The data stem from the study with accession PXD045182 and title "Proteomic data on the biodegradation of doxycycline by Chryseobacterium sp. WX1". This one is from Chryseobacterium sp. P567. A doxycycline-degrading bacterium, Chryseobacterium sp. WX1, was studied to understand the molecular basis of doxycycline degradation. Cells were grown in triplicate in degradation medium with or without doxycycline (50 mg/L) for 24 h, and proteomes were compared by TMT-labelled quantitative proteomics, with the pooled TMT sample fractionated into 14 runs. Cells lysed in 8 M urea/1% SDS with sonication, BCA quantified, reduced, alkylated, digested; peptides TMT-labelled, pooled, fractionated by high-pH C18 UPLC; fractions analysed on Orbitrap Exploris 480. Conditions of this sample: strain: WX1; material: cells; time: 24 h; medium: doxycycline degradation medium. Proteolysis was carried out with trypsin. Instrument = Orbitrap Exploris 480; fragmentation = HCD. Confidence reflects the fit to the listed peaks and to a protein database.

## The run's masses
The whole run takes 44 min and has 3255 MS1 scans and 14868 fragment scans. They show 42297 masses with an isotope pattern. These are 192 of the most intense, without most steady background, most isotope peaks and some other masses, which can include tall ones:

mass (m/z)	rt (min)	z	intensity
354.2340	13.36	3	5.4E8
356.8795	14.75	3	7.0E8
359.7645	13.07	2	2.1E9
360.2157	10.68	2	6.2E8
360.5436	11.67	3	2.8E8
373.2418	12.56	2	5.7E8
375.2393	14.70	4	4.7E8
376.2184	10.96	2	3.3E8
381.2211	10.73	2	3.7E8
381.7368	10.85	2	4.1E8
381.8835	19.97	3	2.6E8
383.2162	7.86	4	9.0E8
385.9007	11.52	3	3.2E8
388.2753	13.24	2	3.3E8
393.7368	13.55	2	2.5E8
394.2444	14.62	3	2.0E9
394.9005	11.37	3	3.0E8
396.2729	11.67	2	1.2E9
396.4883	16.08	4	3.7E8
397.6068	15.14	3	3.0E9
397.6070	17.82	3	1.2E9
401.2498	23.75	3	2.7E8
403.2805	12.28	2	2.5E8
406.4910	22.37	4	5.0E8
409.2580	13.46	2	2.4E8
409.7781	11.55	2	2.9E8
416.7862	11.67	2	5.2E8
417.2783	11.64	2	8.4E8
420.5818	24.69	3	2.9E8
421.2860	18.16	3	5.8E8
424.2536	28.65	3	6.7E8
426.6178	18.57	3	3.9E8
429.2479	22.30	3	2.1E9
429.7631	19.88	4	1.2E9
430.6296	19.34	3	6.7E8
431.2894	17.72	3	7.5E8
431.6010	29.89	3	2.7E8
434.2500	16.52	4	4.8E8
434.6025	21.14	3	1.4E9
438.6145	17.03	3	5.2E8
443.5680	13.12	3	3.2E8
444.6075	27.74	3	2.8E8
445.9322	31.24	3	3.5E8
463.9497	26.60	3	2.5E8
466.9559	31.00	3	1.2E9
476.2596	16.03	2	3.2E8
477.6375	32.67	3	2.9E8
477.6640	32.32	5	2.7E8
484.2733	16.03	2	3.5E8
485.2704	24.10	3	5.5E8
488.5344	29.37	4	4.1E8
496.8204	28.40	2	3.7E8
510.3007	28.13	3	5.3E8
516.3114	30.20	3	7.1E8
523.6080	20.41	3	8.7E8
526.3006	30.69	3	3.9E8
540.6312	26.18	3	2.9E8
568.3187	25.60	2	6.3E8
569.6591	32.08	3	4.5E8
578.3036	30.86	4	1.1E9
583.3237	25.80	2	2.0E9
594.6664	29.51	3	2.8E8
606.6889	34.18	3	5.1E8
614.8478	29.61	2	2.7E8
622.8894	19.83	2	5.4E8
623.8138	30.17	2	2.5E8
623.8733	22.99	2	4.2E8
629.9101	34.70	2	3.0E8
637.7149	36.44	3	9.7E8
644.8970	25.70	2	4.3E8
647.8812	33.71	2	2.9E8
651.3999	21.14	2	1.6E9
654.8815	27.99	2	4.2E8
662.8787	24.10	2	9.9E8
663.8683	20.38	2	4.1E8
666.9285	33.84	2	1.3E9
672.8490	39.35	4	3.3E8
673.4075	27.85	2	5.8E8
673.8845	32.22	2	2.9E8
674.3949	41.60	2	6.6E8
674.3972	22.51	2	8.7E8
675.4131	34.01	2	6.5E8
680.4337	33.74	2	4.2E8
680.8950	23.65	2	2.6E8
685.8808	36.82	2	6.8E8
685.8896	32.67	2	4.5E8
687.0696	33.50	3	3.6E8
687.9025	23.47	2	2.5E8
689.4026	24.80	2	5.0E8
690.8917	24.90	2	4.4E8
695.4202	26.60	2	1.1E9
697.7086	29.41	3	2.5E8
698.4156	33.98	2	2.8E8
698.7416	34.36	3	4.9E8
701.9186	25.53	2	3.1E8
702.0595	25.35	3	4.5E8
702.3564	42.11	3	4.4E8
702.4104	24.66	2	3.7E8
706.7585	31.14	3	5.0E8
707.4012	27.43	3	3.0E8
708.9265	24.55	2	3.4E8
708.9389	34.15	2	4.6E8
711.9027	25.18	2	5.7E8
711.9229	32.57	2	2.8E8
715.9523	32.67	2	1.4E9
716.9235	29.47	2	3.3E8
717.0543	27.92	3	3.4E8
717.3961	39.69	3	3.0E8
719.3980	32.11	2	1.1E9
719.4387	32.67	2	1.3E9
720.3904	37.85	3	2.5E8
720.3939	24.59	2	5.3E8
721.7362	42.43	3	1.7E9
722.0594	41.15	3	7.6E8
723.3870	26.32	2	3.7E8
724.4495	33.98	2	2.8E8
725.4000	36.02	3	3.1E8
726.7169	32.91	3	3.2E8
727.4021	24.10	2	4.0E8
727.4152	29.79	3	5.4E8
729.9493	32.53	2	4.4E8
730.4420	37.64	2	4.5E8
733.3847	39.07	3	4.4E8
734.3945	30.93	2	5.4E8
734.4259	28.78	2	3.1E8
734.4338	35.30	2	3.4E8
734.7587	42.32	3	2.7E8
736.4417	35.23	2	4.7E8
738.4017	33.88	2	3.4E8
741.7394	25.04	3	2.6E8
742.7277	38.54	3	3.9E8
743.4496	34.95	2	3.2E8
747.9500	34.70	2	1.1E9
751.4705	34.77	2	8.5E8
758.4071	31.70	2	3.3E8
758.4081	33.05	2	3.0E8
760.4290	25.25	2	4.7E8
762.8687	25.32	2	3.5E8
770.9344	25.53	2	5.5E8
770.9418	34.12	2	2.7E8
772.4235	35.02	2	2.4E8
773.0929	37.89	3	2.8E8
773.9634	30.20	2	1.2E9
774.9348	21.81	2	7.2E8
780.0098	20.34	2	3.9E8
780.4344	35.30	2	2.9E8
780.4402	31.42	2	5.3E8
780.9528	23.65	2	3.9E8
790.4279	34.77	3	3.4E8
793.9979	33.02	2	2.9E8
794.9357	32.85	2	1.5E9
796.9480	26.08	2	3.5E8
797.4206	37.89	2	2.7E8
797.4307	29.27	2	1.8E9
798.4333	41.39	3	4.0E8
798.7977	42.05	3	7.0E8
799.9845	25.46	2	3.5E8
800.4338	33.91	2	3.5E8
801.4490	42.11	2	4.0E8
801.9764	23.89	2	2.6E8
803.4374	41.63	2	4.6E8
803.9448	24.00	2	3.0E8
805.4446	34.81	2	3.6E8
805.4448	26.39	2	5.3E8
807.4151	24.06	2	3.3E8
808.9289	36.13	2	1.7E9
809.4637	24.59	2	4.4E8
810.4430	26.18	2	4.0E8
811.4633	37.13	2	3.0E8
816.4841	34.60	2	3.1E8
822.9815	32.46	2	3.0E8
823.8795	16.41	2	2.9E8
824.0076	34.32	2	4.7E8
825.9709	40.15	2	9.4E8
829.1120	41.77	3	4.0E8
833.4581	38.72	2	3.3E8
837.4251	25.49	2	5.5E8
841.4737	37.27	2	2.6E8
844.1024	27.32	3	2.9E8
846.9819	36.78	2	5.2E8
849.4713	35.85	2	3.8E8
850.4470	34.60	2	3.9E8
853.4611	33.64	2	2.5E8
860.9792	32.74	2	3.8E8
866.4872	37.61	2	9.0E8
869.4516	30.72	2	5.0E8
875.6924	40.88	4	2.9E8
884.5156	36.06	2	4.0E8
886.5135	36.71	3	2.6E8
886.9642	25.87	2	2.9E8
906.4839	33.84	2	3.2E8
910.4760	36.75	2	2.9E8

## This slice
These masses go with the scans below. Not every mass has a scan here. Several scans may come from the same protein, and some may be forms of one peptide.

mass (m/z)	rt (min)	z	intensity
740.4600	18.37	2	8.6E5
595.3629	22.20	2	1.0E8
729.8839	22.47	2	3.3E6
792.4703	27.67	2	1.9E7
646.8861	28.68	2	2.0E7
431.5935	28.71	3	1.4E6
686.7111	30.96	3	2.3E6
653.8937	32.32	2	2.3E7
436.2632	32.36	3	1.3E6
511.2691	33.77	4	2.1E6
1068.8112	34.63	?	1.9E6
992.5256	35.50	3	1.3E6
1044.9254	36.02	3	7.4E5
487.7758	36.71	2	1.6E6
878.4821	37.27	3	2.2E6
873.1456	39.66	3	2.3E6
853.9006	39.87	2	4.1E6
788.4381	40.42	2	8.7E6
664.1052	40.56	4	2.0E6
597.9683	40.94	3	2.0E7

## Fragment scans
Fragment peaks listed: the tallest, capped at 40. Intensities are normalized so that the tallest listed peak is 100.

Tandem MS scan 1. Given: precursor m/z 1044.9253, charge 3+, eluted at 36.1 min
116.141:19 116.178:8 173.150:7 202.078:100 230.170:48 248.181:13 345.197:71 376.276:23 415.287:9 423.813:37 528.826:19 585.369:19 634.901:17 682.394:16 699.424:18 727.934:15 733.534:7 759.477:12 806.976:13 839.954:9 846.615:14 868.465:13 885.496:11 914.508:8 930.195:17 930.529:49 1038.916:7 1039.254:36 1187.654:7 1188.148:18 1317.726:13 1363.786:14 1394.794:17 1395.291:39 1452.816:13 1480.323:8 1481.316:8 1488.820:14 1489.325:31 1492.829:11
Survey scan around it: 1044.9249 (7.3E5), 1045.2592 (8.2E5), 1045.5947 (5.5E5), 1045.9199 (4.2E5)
Best hit: [TMT6plex]-N[Deamidated]GK[TMT6plex]PVTIVEGWEGSEEDLK[TMT6plex]K[TMT6plex] [99%]
Source protein: Translation initiation factor (EG352_01810, A0AAD0YSH2, Chryseobacterium indologenes)
Fragment assignments:
y1: 376.276
y2: 733.534
y3: 846.615
y3++: 423.813
y8: 1363.786
y8++: 682.394
y9: 1492.829
y10++: 839.954
y11++: 868.465
y17++: 1187.654
y19++: 1394.794
y19+++: 930.195
b1: 345.197
b3: 759.477
b6++: 528.826
b7++: 585.369
b8++: 634.901
b9++: 699.424
b10++: 727.934
b12++: 885.496
precursor-H2O+++: 1038.916
precursor-NH3+++: 1039.254
internal-GK[TMT6plex]: 415.287
whole tag: 230.170
y19+++ 13C: 930.529
y17++ 13C: 1188.148
y19++ 13C: 1395.291

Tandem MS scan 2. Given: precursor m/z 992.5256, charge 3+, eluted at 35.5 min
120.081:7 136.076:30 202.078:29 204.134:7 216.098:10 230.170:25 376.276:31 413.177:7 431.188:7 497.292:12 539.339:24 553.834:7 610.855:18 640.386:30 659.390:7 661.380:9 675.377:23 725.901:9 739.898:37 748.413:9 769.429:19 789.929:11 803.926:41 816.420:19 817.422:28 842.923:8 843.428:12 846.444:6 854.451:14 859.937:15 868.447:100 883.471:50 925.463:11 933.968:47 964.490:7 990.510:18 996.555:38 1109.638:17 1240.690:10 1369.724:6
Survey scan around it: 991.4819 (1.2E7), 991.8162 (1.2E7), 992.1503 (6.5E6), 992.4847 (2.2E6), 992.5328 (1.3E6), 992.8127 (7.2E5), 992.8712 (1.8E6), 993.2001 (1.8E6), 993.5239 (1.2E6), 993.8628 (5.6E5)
Best hit: [TMT6plex]-EK[TMT6plex]YNLNEEQEMLLNETYK[TMT6plex] [98%]
Source protein: oligopeptidase A (EU348_05325, A0A411DJW3, Chryseobacterium indologenes)
Fragment assignments:
y1: 376.276
y2: 539.339
y3: 640.386
y4: 769.429
y5: 883.471
y6: 996.555
y7: 1109.638
y8: 1240.690
y9: 1369.724
b4++: 497.292
b5++: 553.834
b6++: 610.855
b7++: 675.377
b8++: 739.898
b9++: 803.926
b10++: 868.447
b11++: 933.968
b12++: 990.510
b10-NH3++: 859.937
b11-NH3++: 925.463
immonium Y: 136.076
whole tag: 230.170

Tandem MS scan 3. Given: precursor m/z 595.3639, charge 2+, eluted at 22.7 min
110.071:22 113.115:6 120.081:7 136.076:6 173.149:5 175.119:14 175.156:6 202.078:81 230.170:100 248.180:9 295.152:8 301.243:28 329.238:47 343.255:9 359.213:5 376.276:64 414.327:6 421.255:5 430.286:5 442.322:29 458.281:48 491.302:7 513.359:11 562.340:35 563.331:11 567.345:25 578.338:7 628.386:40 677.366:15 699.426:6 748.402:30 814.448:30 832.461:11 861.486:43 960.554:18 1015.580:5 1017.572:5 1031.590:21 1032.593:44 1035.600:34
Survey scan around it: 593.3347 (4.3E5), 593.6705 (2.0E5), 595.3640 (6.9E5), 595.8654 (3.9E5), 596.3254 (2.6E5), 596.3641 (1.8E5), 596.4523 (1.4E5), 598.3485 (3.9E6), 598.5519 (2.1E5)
Best hit: [TMT6plex]-VIADADK[TMT6plex] [80%]; or [TMT6plex]-VLADADK[TMT6plex] [15%]
These differ only by I and L, which have the same mass.
Source protein: DUF4252 domain-containing protein (EU348_01530, A0A411DTZ6, Chryseobacterium indologenes)
Fragment assignments (best match):
y1: 376.276
y2: 491.302
y3: 562.340
y4: 677.366
y5: 748.402
y6: 861.486
b1: 329.238
b2: 442.322
b3: 513.359
b4: 628.386
b5: 699.426
b6: 814.448
a1: 301.243
a2: 414.327
whole tag: 230.170

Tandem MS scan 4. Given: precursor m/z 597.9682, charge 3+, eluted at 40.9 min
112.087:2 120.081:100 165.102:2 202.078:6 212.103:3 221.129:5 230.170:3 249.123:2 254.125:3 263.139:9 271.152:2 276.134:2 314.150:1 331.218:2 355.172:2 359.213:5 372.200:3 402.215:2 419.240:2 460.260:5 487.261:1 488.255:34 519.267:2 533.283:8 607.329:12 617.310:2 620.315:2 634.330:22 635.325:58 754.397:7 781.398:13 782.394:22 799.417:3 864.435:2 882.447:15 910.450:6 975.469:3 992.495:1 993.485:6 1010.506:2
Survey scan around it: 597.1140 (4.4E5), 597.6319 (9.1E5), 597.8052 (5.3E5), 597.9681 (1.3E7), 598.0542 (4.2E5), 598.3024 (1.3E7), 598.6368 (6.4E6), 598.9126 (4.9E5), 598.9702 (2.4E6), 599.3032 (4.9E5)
Best hit: [TMT6plex]-EEFFQTFTNRPF [99%]
Source protein: Glyoxalase/bleomycin resistance/extradiol dioxygenase family protein (EU348_09750, A0A411DMD9, Chryseobacterium indologenes)
Fragment assignments:
y2: 263.139
y3: 419.240
y4: 533.283
y5: 634.330
y6: 781.398
y7: 882.447
y8: 1010.506
b1: 359.213
b2: 488.255
b3: 635.325
b4: 782.394
b5: 910.450
y3-NH3: 402.215
y7-H2O: 864.435
y8-H2O: 992.495
b3-H2O: 617.310
b6-H2O: 993.485
a1: 331.218
a2: 460.260
a3: 607.329
a4: 754.397
internal-TF-CO: 221.129
internal-TF: 249.123
internal-NR: 271.152
internal-FQ: 276.134
internal-TNR: 372.200
internal-FTNR: 519.267
immonium R-NH3: 112.087
immonium F: 120.081
whole tag: 230.170

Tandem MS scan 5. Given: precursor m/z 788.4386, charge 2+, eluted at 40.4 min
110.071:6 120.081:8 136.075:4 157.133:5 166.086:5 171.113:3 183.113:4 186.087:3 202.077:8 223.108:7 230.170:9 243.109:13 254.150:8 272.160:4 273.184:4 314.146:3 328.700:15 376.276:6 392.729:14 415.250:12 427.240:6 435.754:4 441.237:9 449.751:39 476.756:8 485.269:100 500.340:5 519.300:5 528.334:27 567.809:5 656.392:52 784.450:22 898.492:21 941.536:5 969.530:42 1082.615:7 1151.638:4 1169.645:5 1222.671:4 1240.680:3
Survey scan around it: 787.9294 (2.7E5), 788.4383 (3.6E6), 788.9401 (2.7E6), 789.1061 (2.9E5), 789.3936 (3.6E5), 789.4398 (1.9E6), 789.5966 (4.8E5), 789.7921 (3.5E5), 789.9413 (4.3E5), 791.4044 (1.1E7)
Best hit: [TMT6plex]-ANIQQNAISAIGF [99%]
Source protein: tRNA N6-adenosine threonylcarbamoyltransferase (tsaD, A0A411DQ16, Chryseobacterium indologenes)
Fragment assignments:
y1: 166.086
y2: 223.108
b2: 415.250
b3: 528.334
b4: 656.392
b5: 784.450
b6: 898.492
b7: 969.530
b8: 1082.615
b9: 1169.645
b10: 1240.680
b9-H2O: 1151.638
b10-H2O: 1222.671
a3: 500.340
a7: 941.536
internal-IG: 171.113
internal-NA: 186.087
internal-QN: 243.109
internal-AIS-H2O: 254.150
internal-AIS: 272.160
internal-QNA: 314.146
immonium F: 120.081
whole tag: 230.170

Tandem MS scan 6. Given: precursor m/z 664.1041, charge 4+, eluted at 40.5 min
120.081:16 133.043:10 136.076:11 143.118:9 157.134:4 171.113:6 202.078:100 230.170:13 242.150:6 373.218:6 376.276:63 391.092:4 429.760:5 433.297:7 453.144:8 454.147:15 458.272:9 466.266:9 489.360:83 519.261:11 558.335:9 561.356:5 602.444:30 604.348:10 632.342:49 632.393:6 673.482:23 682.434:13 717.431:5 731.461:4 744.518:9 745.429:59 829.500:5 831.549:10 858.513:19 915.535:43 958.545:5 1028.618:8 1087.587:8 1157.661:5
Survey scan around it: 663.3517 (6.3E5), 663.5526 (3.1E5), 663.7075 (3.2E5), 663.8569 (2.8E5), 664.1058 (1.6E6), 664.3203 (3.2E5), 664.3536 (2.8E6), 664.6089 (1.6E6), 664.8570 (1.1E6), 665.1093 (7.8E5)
Best hit: [TMT6plex]-SDSIILGIESSC[Carbamidomethyl]DDTSAAIIK[TMT6plex] [99%]
Source protein: tRNA N6-adenosine threonylcarbamoyltransferase (tsaD, A0A411DQ16, Chryseobacterium indologenes)
Fragment assignments:
y1: 376.276
y2: 489.360
y3: 602.444
y4: 673.482
y5: 744.518
y6: 831.549
b3: 519.261
b4: 632.342
b5: 745.429
b6: 858.513
b7: 915.535
b8: 1028.618
b9: 1157.661
a4: 604.348
a5: 717.431
internal-LG-CO: 143.118
internal-LG: 171.113
internal-C[Carbamidomethyl]DD: 391.092
immonium C(cam): 133.043
whole tag: 230.170

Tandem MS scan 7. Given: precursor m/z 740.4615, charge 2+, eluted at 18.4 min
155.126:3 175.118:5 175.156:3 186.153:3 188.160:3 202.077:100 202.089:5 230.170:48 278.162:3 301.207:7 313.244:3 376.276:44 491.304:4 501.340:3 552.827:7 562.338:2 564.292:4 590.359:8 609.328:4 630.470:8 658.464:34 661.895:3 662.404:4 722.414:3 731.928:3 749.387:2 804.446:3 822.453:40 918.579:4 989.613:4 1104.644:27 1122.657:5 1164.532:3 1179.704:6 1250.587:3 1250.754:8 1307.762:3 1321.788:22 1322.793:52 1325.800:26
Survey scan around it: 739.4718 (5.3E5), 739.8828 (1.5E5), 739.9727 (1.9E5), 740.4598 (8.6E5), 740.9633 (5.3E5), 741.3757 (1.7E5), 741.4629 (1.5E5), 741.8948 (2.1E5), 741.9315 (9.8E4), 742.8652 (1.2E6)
Best hit: [TMT6plex]-AK[TMT6plex]PYADK[TMT6plex] [95%]
Source protein: oligopeptidase A (EU348_05325, A0A411DJW3, Chryseobacterium indologenes)
Fragment assignments:
y1: 376.276
y2: 491.304
y3: 562.338
y5: 822.453
y6: 1179.704
y6++: 590.359
b1: 301.207
b2: 658.464
b4: 918.579
b5: 989.613
b6: 1104.644
b6++: 552.827
y5-H2O: 804.446
a2: 630.470
whole tag: 230.170

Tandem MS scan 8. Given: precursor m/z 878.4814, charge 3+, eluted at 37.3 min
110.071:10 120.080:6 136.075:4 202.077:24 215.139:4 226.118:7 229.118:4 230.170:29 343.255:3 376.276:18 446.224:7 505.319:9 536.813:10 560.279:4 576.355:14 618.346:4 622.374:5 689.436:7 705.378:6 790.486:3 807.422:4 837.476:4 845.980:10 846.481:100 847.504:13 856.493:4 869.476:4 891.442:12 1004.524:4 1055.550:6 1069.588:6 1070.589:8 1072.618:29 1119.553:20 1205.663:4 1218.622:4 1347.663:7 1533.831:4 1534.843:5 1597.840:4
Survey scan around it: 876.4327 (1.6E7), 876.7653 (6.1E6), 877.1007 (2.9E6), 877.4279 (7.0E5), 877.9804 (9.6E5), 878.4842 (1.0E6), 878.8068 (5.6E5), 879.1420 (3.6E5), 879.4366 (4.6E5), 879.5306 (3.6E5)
Best hit: [TMT6plex]-QM[Oxidation]LSGELDVELTPQGTLAEK[TMT6plex] [90%]
Source protein: CoA transferase subunit A (EU348_08690, A0A411DLU1, Chryseobacterium indologenes)
Fragment assignments:
y1: 376.276
y2: 505.319
y3: 576.355
y4: 689.436
y5: 790.486
y6: 847.504
y8: 1072.618
y8++: 536.813
b3: 618.346
b4: 705.378
b6: 891.442
b7: 1004.524
b8: 1119.553
b9: 1218.622
b10: 1347.663
b8-CH4SO: 1055.550
whole tag: 230.170

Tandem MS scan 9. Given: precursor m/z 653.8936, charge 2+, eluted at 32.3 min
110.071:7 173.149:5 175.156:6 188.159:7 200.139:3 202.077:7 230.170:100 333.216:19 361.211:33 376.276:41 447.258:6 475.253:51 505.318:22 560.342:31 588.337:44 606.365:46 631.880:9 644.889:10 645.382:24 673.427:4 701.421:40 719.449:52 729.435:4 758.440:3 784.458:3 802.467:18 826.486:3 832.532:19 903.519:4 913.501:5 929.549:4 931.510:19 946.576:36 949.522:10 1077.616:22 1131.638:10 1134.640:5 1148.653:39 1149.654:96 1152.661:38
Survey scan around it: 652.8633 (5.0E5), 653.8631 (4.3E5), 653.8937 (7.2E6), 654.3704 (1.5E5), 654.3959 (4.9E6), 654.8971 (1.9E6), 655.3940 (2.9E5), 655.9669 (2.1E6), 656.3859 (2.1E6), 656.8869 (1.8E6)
Best hit: [TMT6plex]-MNILTEK[TMT6plex] [95%]
Source protein: oligopeptidase A (EU348_05325, A0A411DJW3, Chryseobacterium indologenes)
Fragment assignments:
y1: 376.276
y2: 505.318
y3: 606.365
y4: 719.449
y5: 832.532
y6: 946.576
b1: 361.211
b2: 475.253
b3: 588.337
b4: 701.421
b5: 802.467
b6: 931.510
y6-NH3: 929.549
b5-H2O: 784.458
b6-H2O: 913.501
a1: 333.216
a2: 447.258
a3: 560.342
a4: 673.427
a6: 903.519
precursor-H2O++: 644.889
precursor-NH3++: 645.382
whole tag: 230.170

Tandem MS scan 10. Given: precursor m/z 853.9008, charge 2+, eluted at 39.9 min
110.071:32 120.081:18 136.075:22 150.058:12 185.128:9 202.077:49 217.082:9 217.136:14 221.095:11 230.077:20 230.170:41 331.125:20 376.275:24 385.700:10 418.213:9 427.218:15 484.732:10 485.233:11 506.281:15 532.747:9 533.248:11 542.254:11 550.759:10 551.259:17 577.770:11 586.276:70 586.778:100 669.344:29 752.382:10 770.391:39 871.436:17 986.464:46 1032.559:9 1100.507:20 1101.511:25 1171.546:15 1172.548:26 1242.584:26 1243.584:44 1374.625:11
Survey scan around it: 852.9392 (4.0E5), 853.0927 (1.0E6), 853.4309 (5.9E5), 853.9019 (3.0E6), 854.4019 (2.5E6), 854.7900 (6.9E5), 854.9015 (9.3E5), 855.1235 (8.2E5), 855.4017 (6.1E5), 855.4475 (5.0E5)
Best hit: [TMT6plex]-FEYTTDNAAMIAM [99%]
Source protein: tRNA N6-adenosine threonylcarbamoyltransferase (tsaD, A0A411DQ16, Chryseobacterium indologenes)
Fragment assignments:
y1: 150.058
y2: 221.095
b2: 506.281
b3: 669.344
b4: 770.391
b5: 871.436
b6: 986.464
b7: 1100.507
b8: 1171.546
b9: 1242.584
b4-H2O: 752.382
internal-TDN: 331.125
immonium F: 120.081
immonium Y: 136.075
whole tag: 230.170
b7 13C: 1101.511

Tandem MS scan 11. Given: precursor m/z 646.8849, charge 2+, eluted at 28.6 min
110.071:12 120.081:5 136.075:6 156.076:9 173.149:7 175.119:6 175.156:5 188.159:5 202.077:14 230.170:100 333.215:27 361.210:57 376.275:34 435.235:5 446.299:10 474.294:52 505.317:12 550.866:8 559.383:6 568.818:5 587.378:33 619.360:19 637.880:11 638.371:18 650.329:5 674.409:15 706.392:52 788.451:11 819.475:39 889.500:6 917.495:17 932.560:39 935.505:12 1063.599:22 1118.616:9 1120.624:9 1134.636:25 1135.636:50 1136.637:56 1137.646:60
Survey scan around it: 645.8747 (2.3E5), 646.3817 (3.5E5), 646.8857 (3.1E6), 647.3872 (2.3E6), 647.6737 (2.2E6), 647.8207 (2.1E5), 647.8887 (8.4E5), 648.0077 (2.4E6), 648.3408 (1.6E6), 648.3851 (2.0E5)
Best hit: [TMT6plex]-MLLSNEK[TMT6plex] [95%]
Source protein: Response regulator (AOB46_20225, A0A0N0ZSH5, Chryseobacterium indologenes)
Fragment assignments:
y1: 376.275
y2: 505.317
y3: 619.360
y4: 706.392
y5: 819.475
y6: 932.560
b1: 361.210
b2: 474.294
b3: 587.378
b4: 674.409
b5: 788.451
b6: 917.495
a1: 333.215
a2: 446.299
a3: 559.383
a6: 889.500
precursor-H2O++: 637.880
precursor-NH3++: 638.371
whole tag: 230.170

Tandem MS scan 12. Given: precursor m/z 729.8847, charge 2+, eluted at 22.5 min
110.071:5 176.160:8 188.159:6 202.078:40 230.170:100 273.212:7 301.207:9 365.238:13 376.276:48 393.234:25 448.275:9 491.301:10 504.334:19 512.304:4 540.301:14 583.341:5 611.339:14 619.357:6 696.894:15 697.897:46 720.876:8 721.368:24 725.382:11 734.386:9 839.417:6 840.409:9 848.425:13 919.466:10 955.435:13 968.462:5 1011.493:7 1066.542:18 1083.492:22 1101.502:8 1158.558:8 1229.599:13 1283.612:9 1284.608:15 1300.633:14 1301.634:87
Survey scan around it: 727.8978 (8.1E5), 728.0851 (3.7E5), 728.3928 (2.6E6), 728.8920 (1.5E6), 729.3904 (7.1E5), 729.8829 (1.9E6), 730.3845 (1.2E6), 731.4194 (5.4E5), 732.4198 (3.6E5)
Best hit: [TMT6plex]-AFYNDDQK[TMT6plex] [99%]
Source protein: Glycoside hydrolase family 125 protein (EU348_17820, A0A411DRD1, Chryseobacterium indologenes)
Fragment assignments:
y1: 376.276
y2: 504.334
y3: 619.357
y4: 734.386
y5: 848.425
y6: 1011.493
y7: 1158.558
b1: 301.207
b2: 448.275
b3: 611.339
b4: 725.382
b5: 840.409
b6: 955.435
b7: 1083.492
a1: 273.212
a3: 583.341
precursor-H2O++: 720.876
precursor-NH3++: 721.368
whole tag: 230.170

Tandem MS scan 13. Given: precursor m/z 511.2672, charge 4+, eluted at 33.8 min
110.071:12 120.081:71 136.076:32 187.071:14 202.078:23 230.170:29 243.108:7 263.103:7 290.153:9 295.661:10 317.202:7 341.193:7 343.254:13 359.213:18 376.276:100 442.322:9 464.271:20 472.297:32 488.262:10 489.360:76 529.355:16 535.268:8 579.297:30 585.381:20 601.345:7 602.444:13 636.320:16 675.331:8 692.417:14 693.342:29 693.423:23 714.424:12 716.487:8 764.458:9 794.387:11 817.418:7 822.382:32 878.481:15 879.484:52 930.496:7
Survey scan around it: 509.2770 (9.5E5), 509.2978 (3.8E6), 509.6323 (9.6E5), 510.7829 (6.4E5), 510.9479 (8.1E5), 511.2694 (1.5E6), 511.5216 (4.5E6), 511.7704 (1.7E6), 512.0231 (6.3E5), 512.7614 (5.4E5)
Best hit: [TMT6plex]-SFDGGEFDNQNLIK[TMT6plex] [90%]
Source protein: oligopeptidase A (EU348_05325, A0A411DJW3, Chryseobacterium indologenes)
Fragment assignments:
y1: 376.276
y2: 489.360
y3: 602.444
y4: 716.487
b1: 317.202
b2: 464.271
b3: 579.297
b4: 636.320
b5: 693.342
b6: 822.382
b5-H2O: 675.331
a6: 794.387
internal-GE: 187.071
internal-NQ: 243.108
internal-FD: 263.103
immonium F: 120.081
whole tag: 230.170

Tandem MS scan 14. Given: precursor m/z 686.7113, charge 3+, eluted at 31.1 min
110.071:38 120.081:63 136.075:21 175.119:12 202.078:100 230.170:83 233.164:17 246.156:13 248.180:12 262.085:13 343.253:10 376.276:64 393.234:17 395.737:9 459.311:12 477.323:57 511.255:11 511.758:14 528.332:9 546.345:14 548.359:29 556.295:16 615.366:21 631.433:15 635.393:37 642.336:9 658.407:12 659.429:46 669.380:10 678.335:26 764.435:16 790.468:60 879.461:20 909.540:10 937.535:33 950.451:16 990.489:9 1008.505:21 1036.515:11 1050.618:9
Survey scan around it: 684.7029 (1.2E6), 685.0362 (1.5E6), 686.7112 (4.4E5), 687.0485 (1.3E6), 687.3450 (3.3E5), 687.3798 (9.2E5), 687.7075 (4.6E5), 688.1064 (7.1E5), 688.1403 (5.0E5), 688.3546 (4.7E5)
Best hit: K[TMT6plex]TSIMFIEDESATK[TMT6plex] [90%]; or [TMT6plex]-KTSIMFIEDESATK[TMT6plex] [5%]
Too few site-determining ions to place the modification firmly.
Source protein: Pyridoxamine 5'-phosphate oxidase (EU348_03595, A0A411DJ08, Chryseobacterium indologenes)
Fragment assignments (best match):
y1: 376.276
y2: 477.323
y3: 548.359
y4: 635.393
y5: 764.435
y6: 879.461
y7: 1008.505
b2: 459.311
b3: 546.345
b4: 659.429
b5: 790.468
b5++: 395.737
b6: 937.535
b7: 1050.618
y7-H2O: 990.489
b3-H2O: 528.332
a4: 631.433
a6: 909.540
immonium F: 120.081
whole tag: 230.170

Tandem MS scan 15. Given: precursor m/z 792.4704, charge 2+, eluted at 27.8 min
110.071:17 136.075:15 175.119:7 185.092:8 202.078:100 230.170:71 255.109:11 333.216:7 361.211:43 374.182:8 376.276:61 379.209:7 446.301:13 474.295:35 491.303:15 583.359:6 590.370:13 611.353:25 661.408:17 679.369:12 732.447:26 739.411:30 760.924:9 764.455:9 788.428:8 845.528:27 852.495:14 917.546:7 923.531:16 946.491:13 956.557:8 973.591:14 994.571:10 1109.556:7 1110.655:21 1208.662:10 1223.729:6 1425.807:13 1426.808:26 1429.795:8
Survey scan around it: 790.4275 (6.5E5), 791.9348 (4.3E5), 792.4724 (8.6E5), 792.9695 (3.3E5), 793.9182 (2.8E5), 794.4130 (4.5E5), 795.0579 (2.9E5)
Best hit: [TMT6plex]-MIHQLAAVDK[TMT6plex] [99%]
Source protein: Acyl-ACP--UDP-N-acetylglucosamine O-acyltransferase (AOB46_17845, A0A0N0ZTQ8, Chryseobacterium indologenes)
Fragment assignments:
y1: 376.276
y2: 491.303
y3: 590.370
y4: 661.408
y5: 732.447
y6: 845.528
y7: 973.591
y8: 1110.655
y9: 1223.729
b1: 361.211
b2: 474.295
b3: 611.353
b4: 739.411
b5: 852.495
b6: 923.531
b7: 994.571
b9: 1208.662
y7-NH3: 956.557
a1: 333.216
a2: 446.301
a3: 583.359
internal-IHQ: 379.209
immonium H: 110.071
whole tag: 230.170

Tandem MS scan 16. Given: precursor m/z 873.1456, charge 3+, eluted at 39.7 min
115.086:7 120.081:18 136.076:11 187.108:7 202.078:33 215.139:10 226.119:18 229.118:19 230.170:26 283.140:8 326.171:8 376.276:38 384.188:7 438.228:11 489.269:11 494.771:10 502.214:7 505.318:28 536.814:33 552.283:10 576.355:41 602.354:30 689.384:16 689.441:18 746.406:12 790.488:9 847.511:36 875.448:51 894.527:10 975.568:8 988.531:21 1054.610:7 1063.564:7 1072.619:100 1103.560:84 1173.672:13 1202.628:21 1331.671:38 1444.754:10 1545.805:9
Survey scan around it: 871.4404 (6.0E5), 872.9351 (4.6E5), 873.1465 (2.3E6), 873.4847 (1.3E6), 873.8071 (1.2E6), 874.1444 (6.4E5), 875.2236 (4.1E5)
Relative to scan 8, the neutral mass is about 16.01 Da lighter. Shared peaks include that scan's y1, y2, y3, y4, y5, y6, y8 and y8++. Shifted by that mass: that scan's b4 to 689.384, b6 to 875.448, b7 to 988.531, b8 to 1103.560, b9 to 1202.628.
Best hit: [TMT6plex]-QMLSGELDVELTPQGTLAEK[TMT6plex] [99%]
Source protein: CoA transferase subunit A (EU348_08690, A0A411DLU1, Chryseobacterium indologenes)
Fragment assignments:
y1: 376.276
y2: 505.318
y3: 576.355
y4: 689.441
y5: 790.488
y6: 847.511
y7: 975.568
y8: 1072.619
y8++: 536.814
y9: 1173.672
b2: 489.269
b3: 602.354
b4: 689.384
b5: 746.406
b6: 875.448
b7: 988.531
b8: 1103.560
b9: 1202.628
b10: 1331.671
b11: 1444.754
b12: 1545.805
y8-H2O: 1054.610
internal-LT: 215.139
internal-PQ: 226.119
internal-LD: 229.118
internal-PQG: 283.140
internal-TPQG: 384.188
whole tag: 230.170

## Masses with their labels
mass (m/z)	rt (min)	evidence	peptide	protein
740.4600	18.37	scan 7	[TMT6plex]-AK[TMT6plex]PYADK[TMT6plex]	oligopeptidase A (A0A411DJW3)
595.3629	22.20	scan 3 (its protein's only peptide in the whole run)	[TMT6plex]-VIADADK[TMT6plex] (I or L uncertain)	DUF4252 domain-containing protein (A0A411DTZ6) (rests on one peptide)
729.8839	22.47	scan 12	[TMT6plex]-AFYNDDQK[TMT6plex]	Glycoside hydrolase family 125 protein (A0A411DRD1)
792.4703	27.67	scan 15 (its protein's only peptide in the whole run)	[TMT6plex]-MIHQLAAVDK[TMT6plex]	Acyl-ACP--UDP-N-acetylglucosamine O-acyltransferase (A0A0N0ZTQ8) (rests on one peptide)
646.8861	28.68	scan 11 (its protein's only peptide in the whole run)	[TMT6plex]-MLLSNEK[TMT6plex]	Response regulator (A0A0N0ZSH5) (rests on one peptide)
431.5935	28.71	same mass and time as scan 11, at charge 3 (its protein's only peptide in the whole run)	[TMT6plex]-MLLSNEK[TMT6plex]	Response regulator (A0A0N0ZSH5) (rests on one peptide)
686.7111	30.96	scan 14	K[TMT6plex]TSIMFIEDESATK[TMT6plex] (site uncertain)	Pyridoxamine 5'-phosphate oxidase (A0A411DJ08)
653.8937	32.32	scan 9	[TMT6plex]-MNILTEK[TMT6plex]	oligopeptidase A (A0A411DJW3)
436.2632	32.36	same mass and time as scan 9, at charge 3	[TMT6plex]-MNILTEK[TMT6plex]	oligopeptidase A (A0A411DJW3)
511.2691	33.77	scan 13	[TMT6plex]-SFDGGEFDNQNLIK[TMT6plex]	oligopeptidase A (A0A411DJW3)
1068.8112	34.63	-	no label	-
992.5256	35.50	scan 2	[TMT6plex]-EK[TMT6plex]YNLNEEQEMLLNETYK[TMT6plex]	oligopeptidase A (A0A411DJW3)
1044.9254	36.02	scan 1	[TMT6plex]-N[Deamidated]GK[TMT6plex]PVTIVEGWEGSEEDLK[TMT6plex]K[TMT6plex]	Translation initiation factor (A0AAD0YSH2)
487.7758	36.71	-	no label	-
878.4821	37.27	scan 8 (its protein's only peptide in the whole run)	[TMT6plex]-QM[Oxidation]LSGELDVELTPQGTLAEK[TMT6plex]	CoA transferase subunit A (A0A411DLU1) (rests on one peptide)
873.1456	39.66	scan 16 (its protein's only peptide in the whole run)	[TMT6plex]-QMLSGELDVELTPQGTLAEK[TMT6plex]	CoA transferase subunit A (A0A411DLU1) (rests on one peptide)
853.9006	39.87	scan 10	[TMT6plex]-FEYTTDNAAMIAM	tsaD
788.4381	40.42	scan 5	[TMT6plex]-ANIQQNAISAIGF	tsaD
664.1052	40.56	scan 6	[TMT6plex]-SDSIILGIESSC[Carbamidomethyl]DDTSAAIIK[TMT6plex]	tsaD
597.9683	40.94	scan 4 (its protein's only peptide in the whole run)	[TMT6plex]-EEFFQTFTNRPF	Glyoxalase/bleomycin resistance/extradiol dioxygenase family protein (A0A411DMD9) (rests on one peptide)

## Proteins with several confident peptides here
- Scans 2, 7, 9 and 13: 4 peptides of oligopeptidase A (EU348_05325, A0A411DJW3, Chryseobacterium indologenes). These scans cover residues 1-7, 121-138, 246-259 and 304-310 of its 672 residues.
- Scans 5, 6 and 10: 3 peptides of tRNA N6-adenosine threonylcarbamoyltransferase (tsaD, A0A411DQ16, Chryseobacterium indologenes). These scans cover residues 2-22, 67-79 and 302-314 of its 338 residues.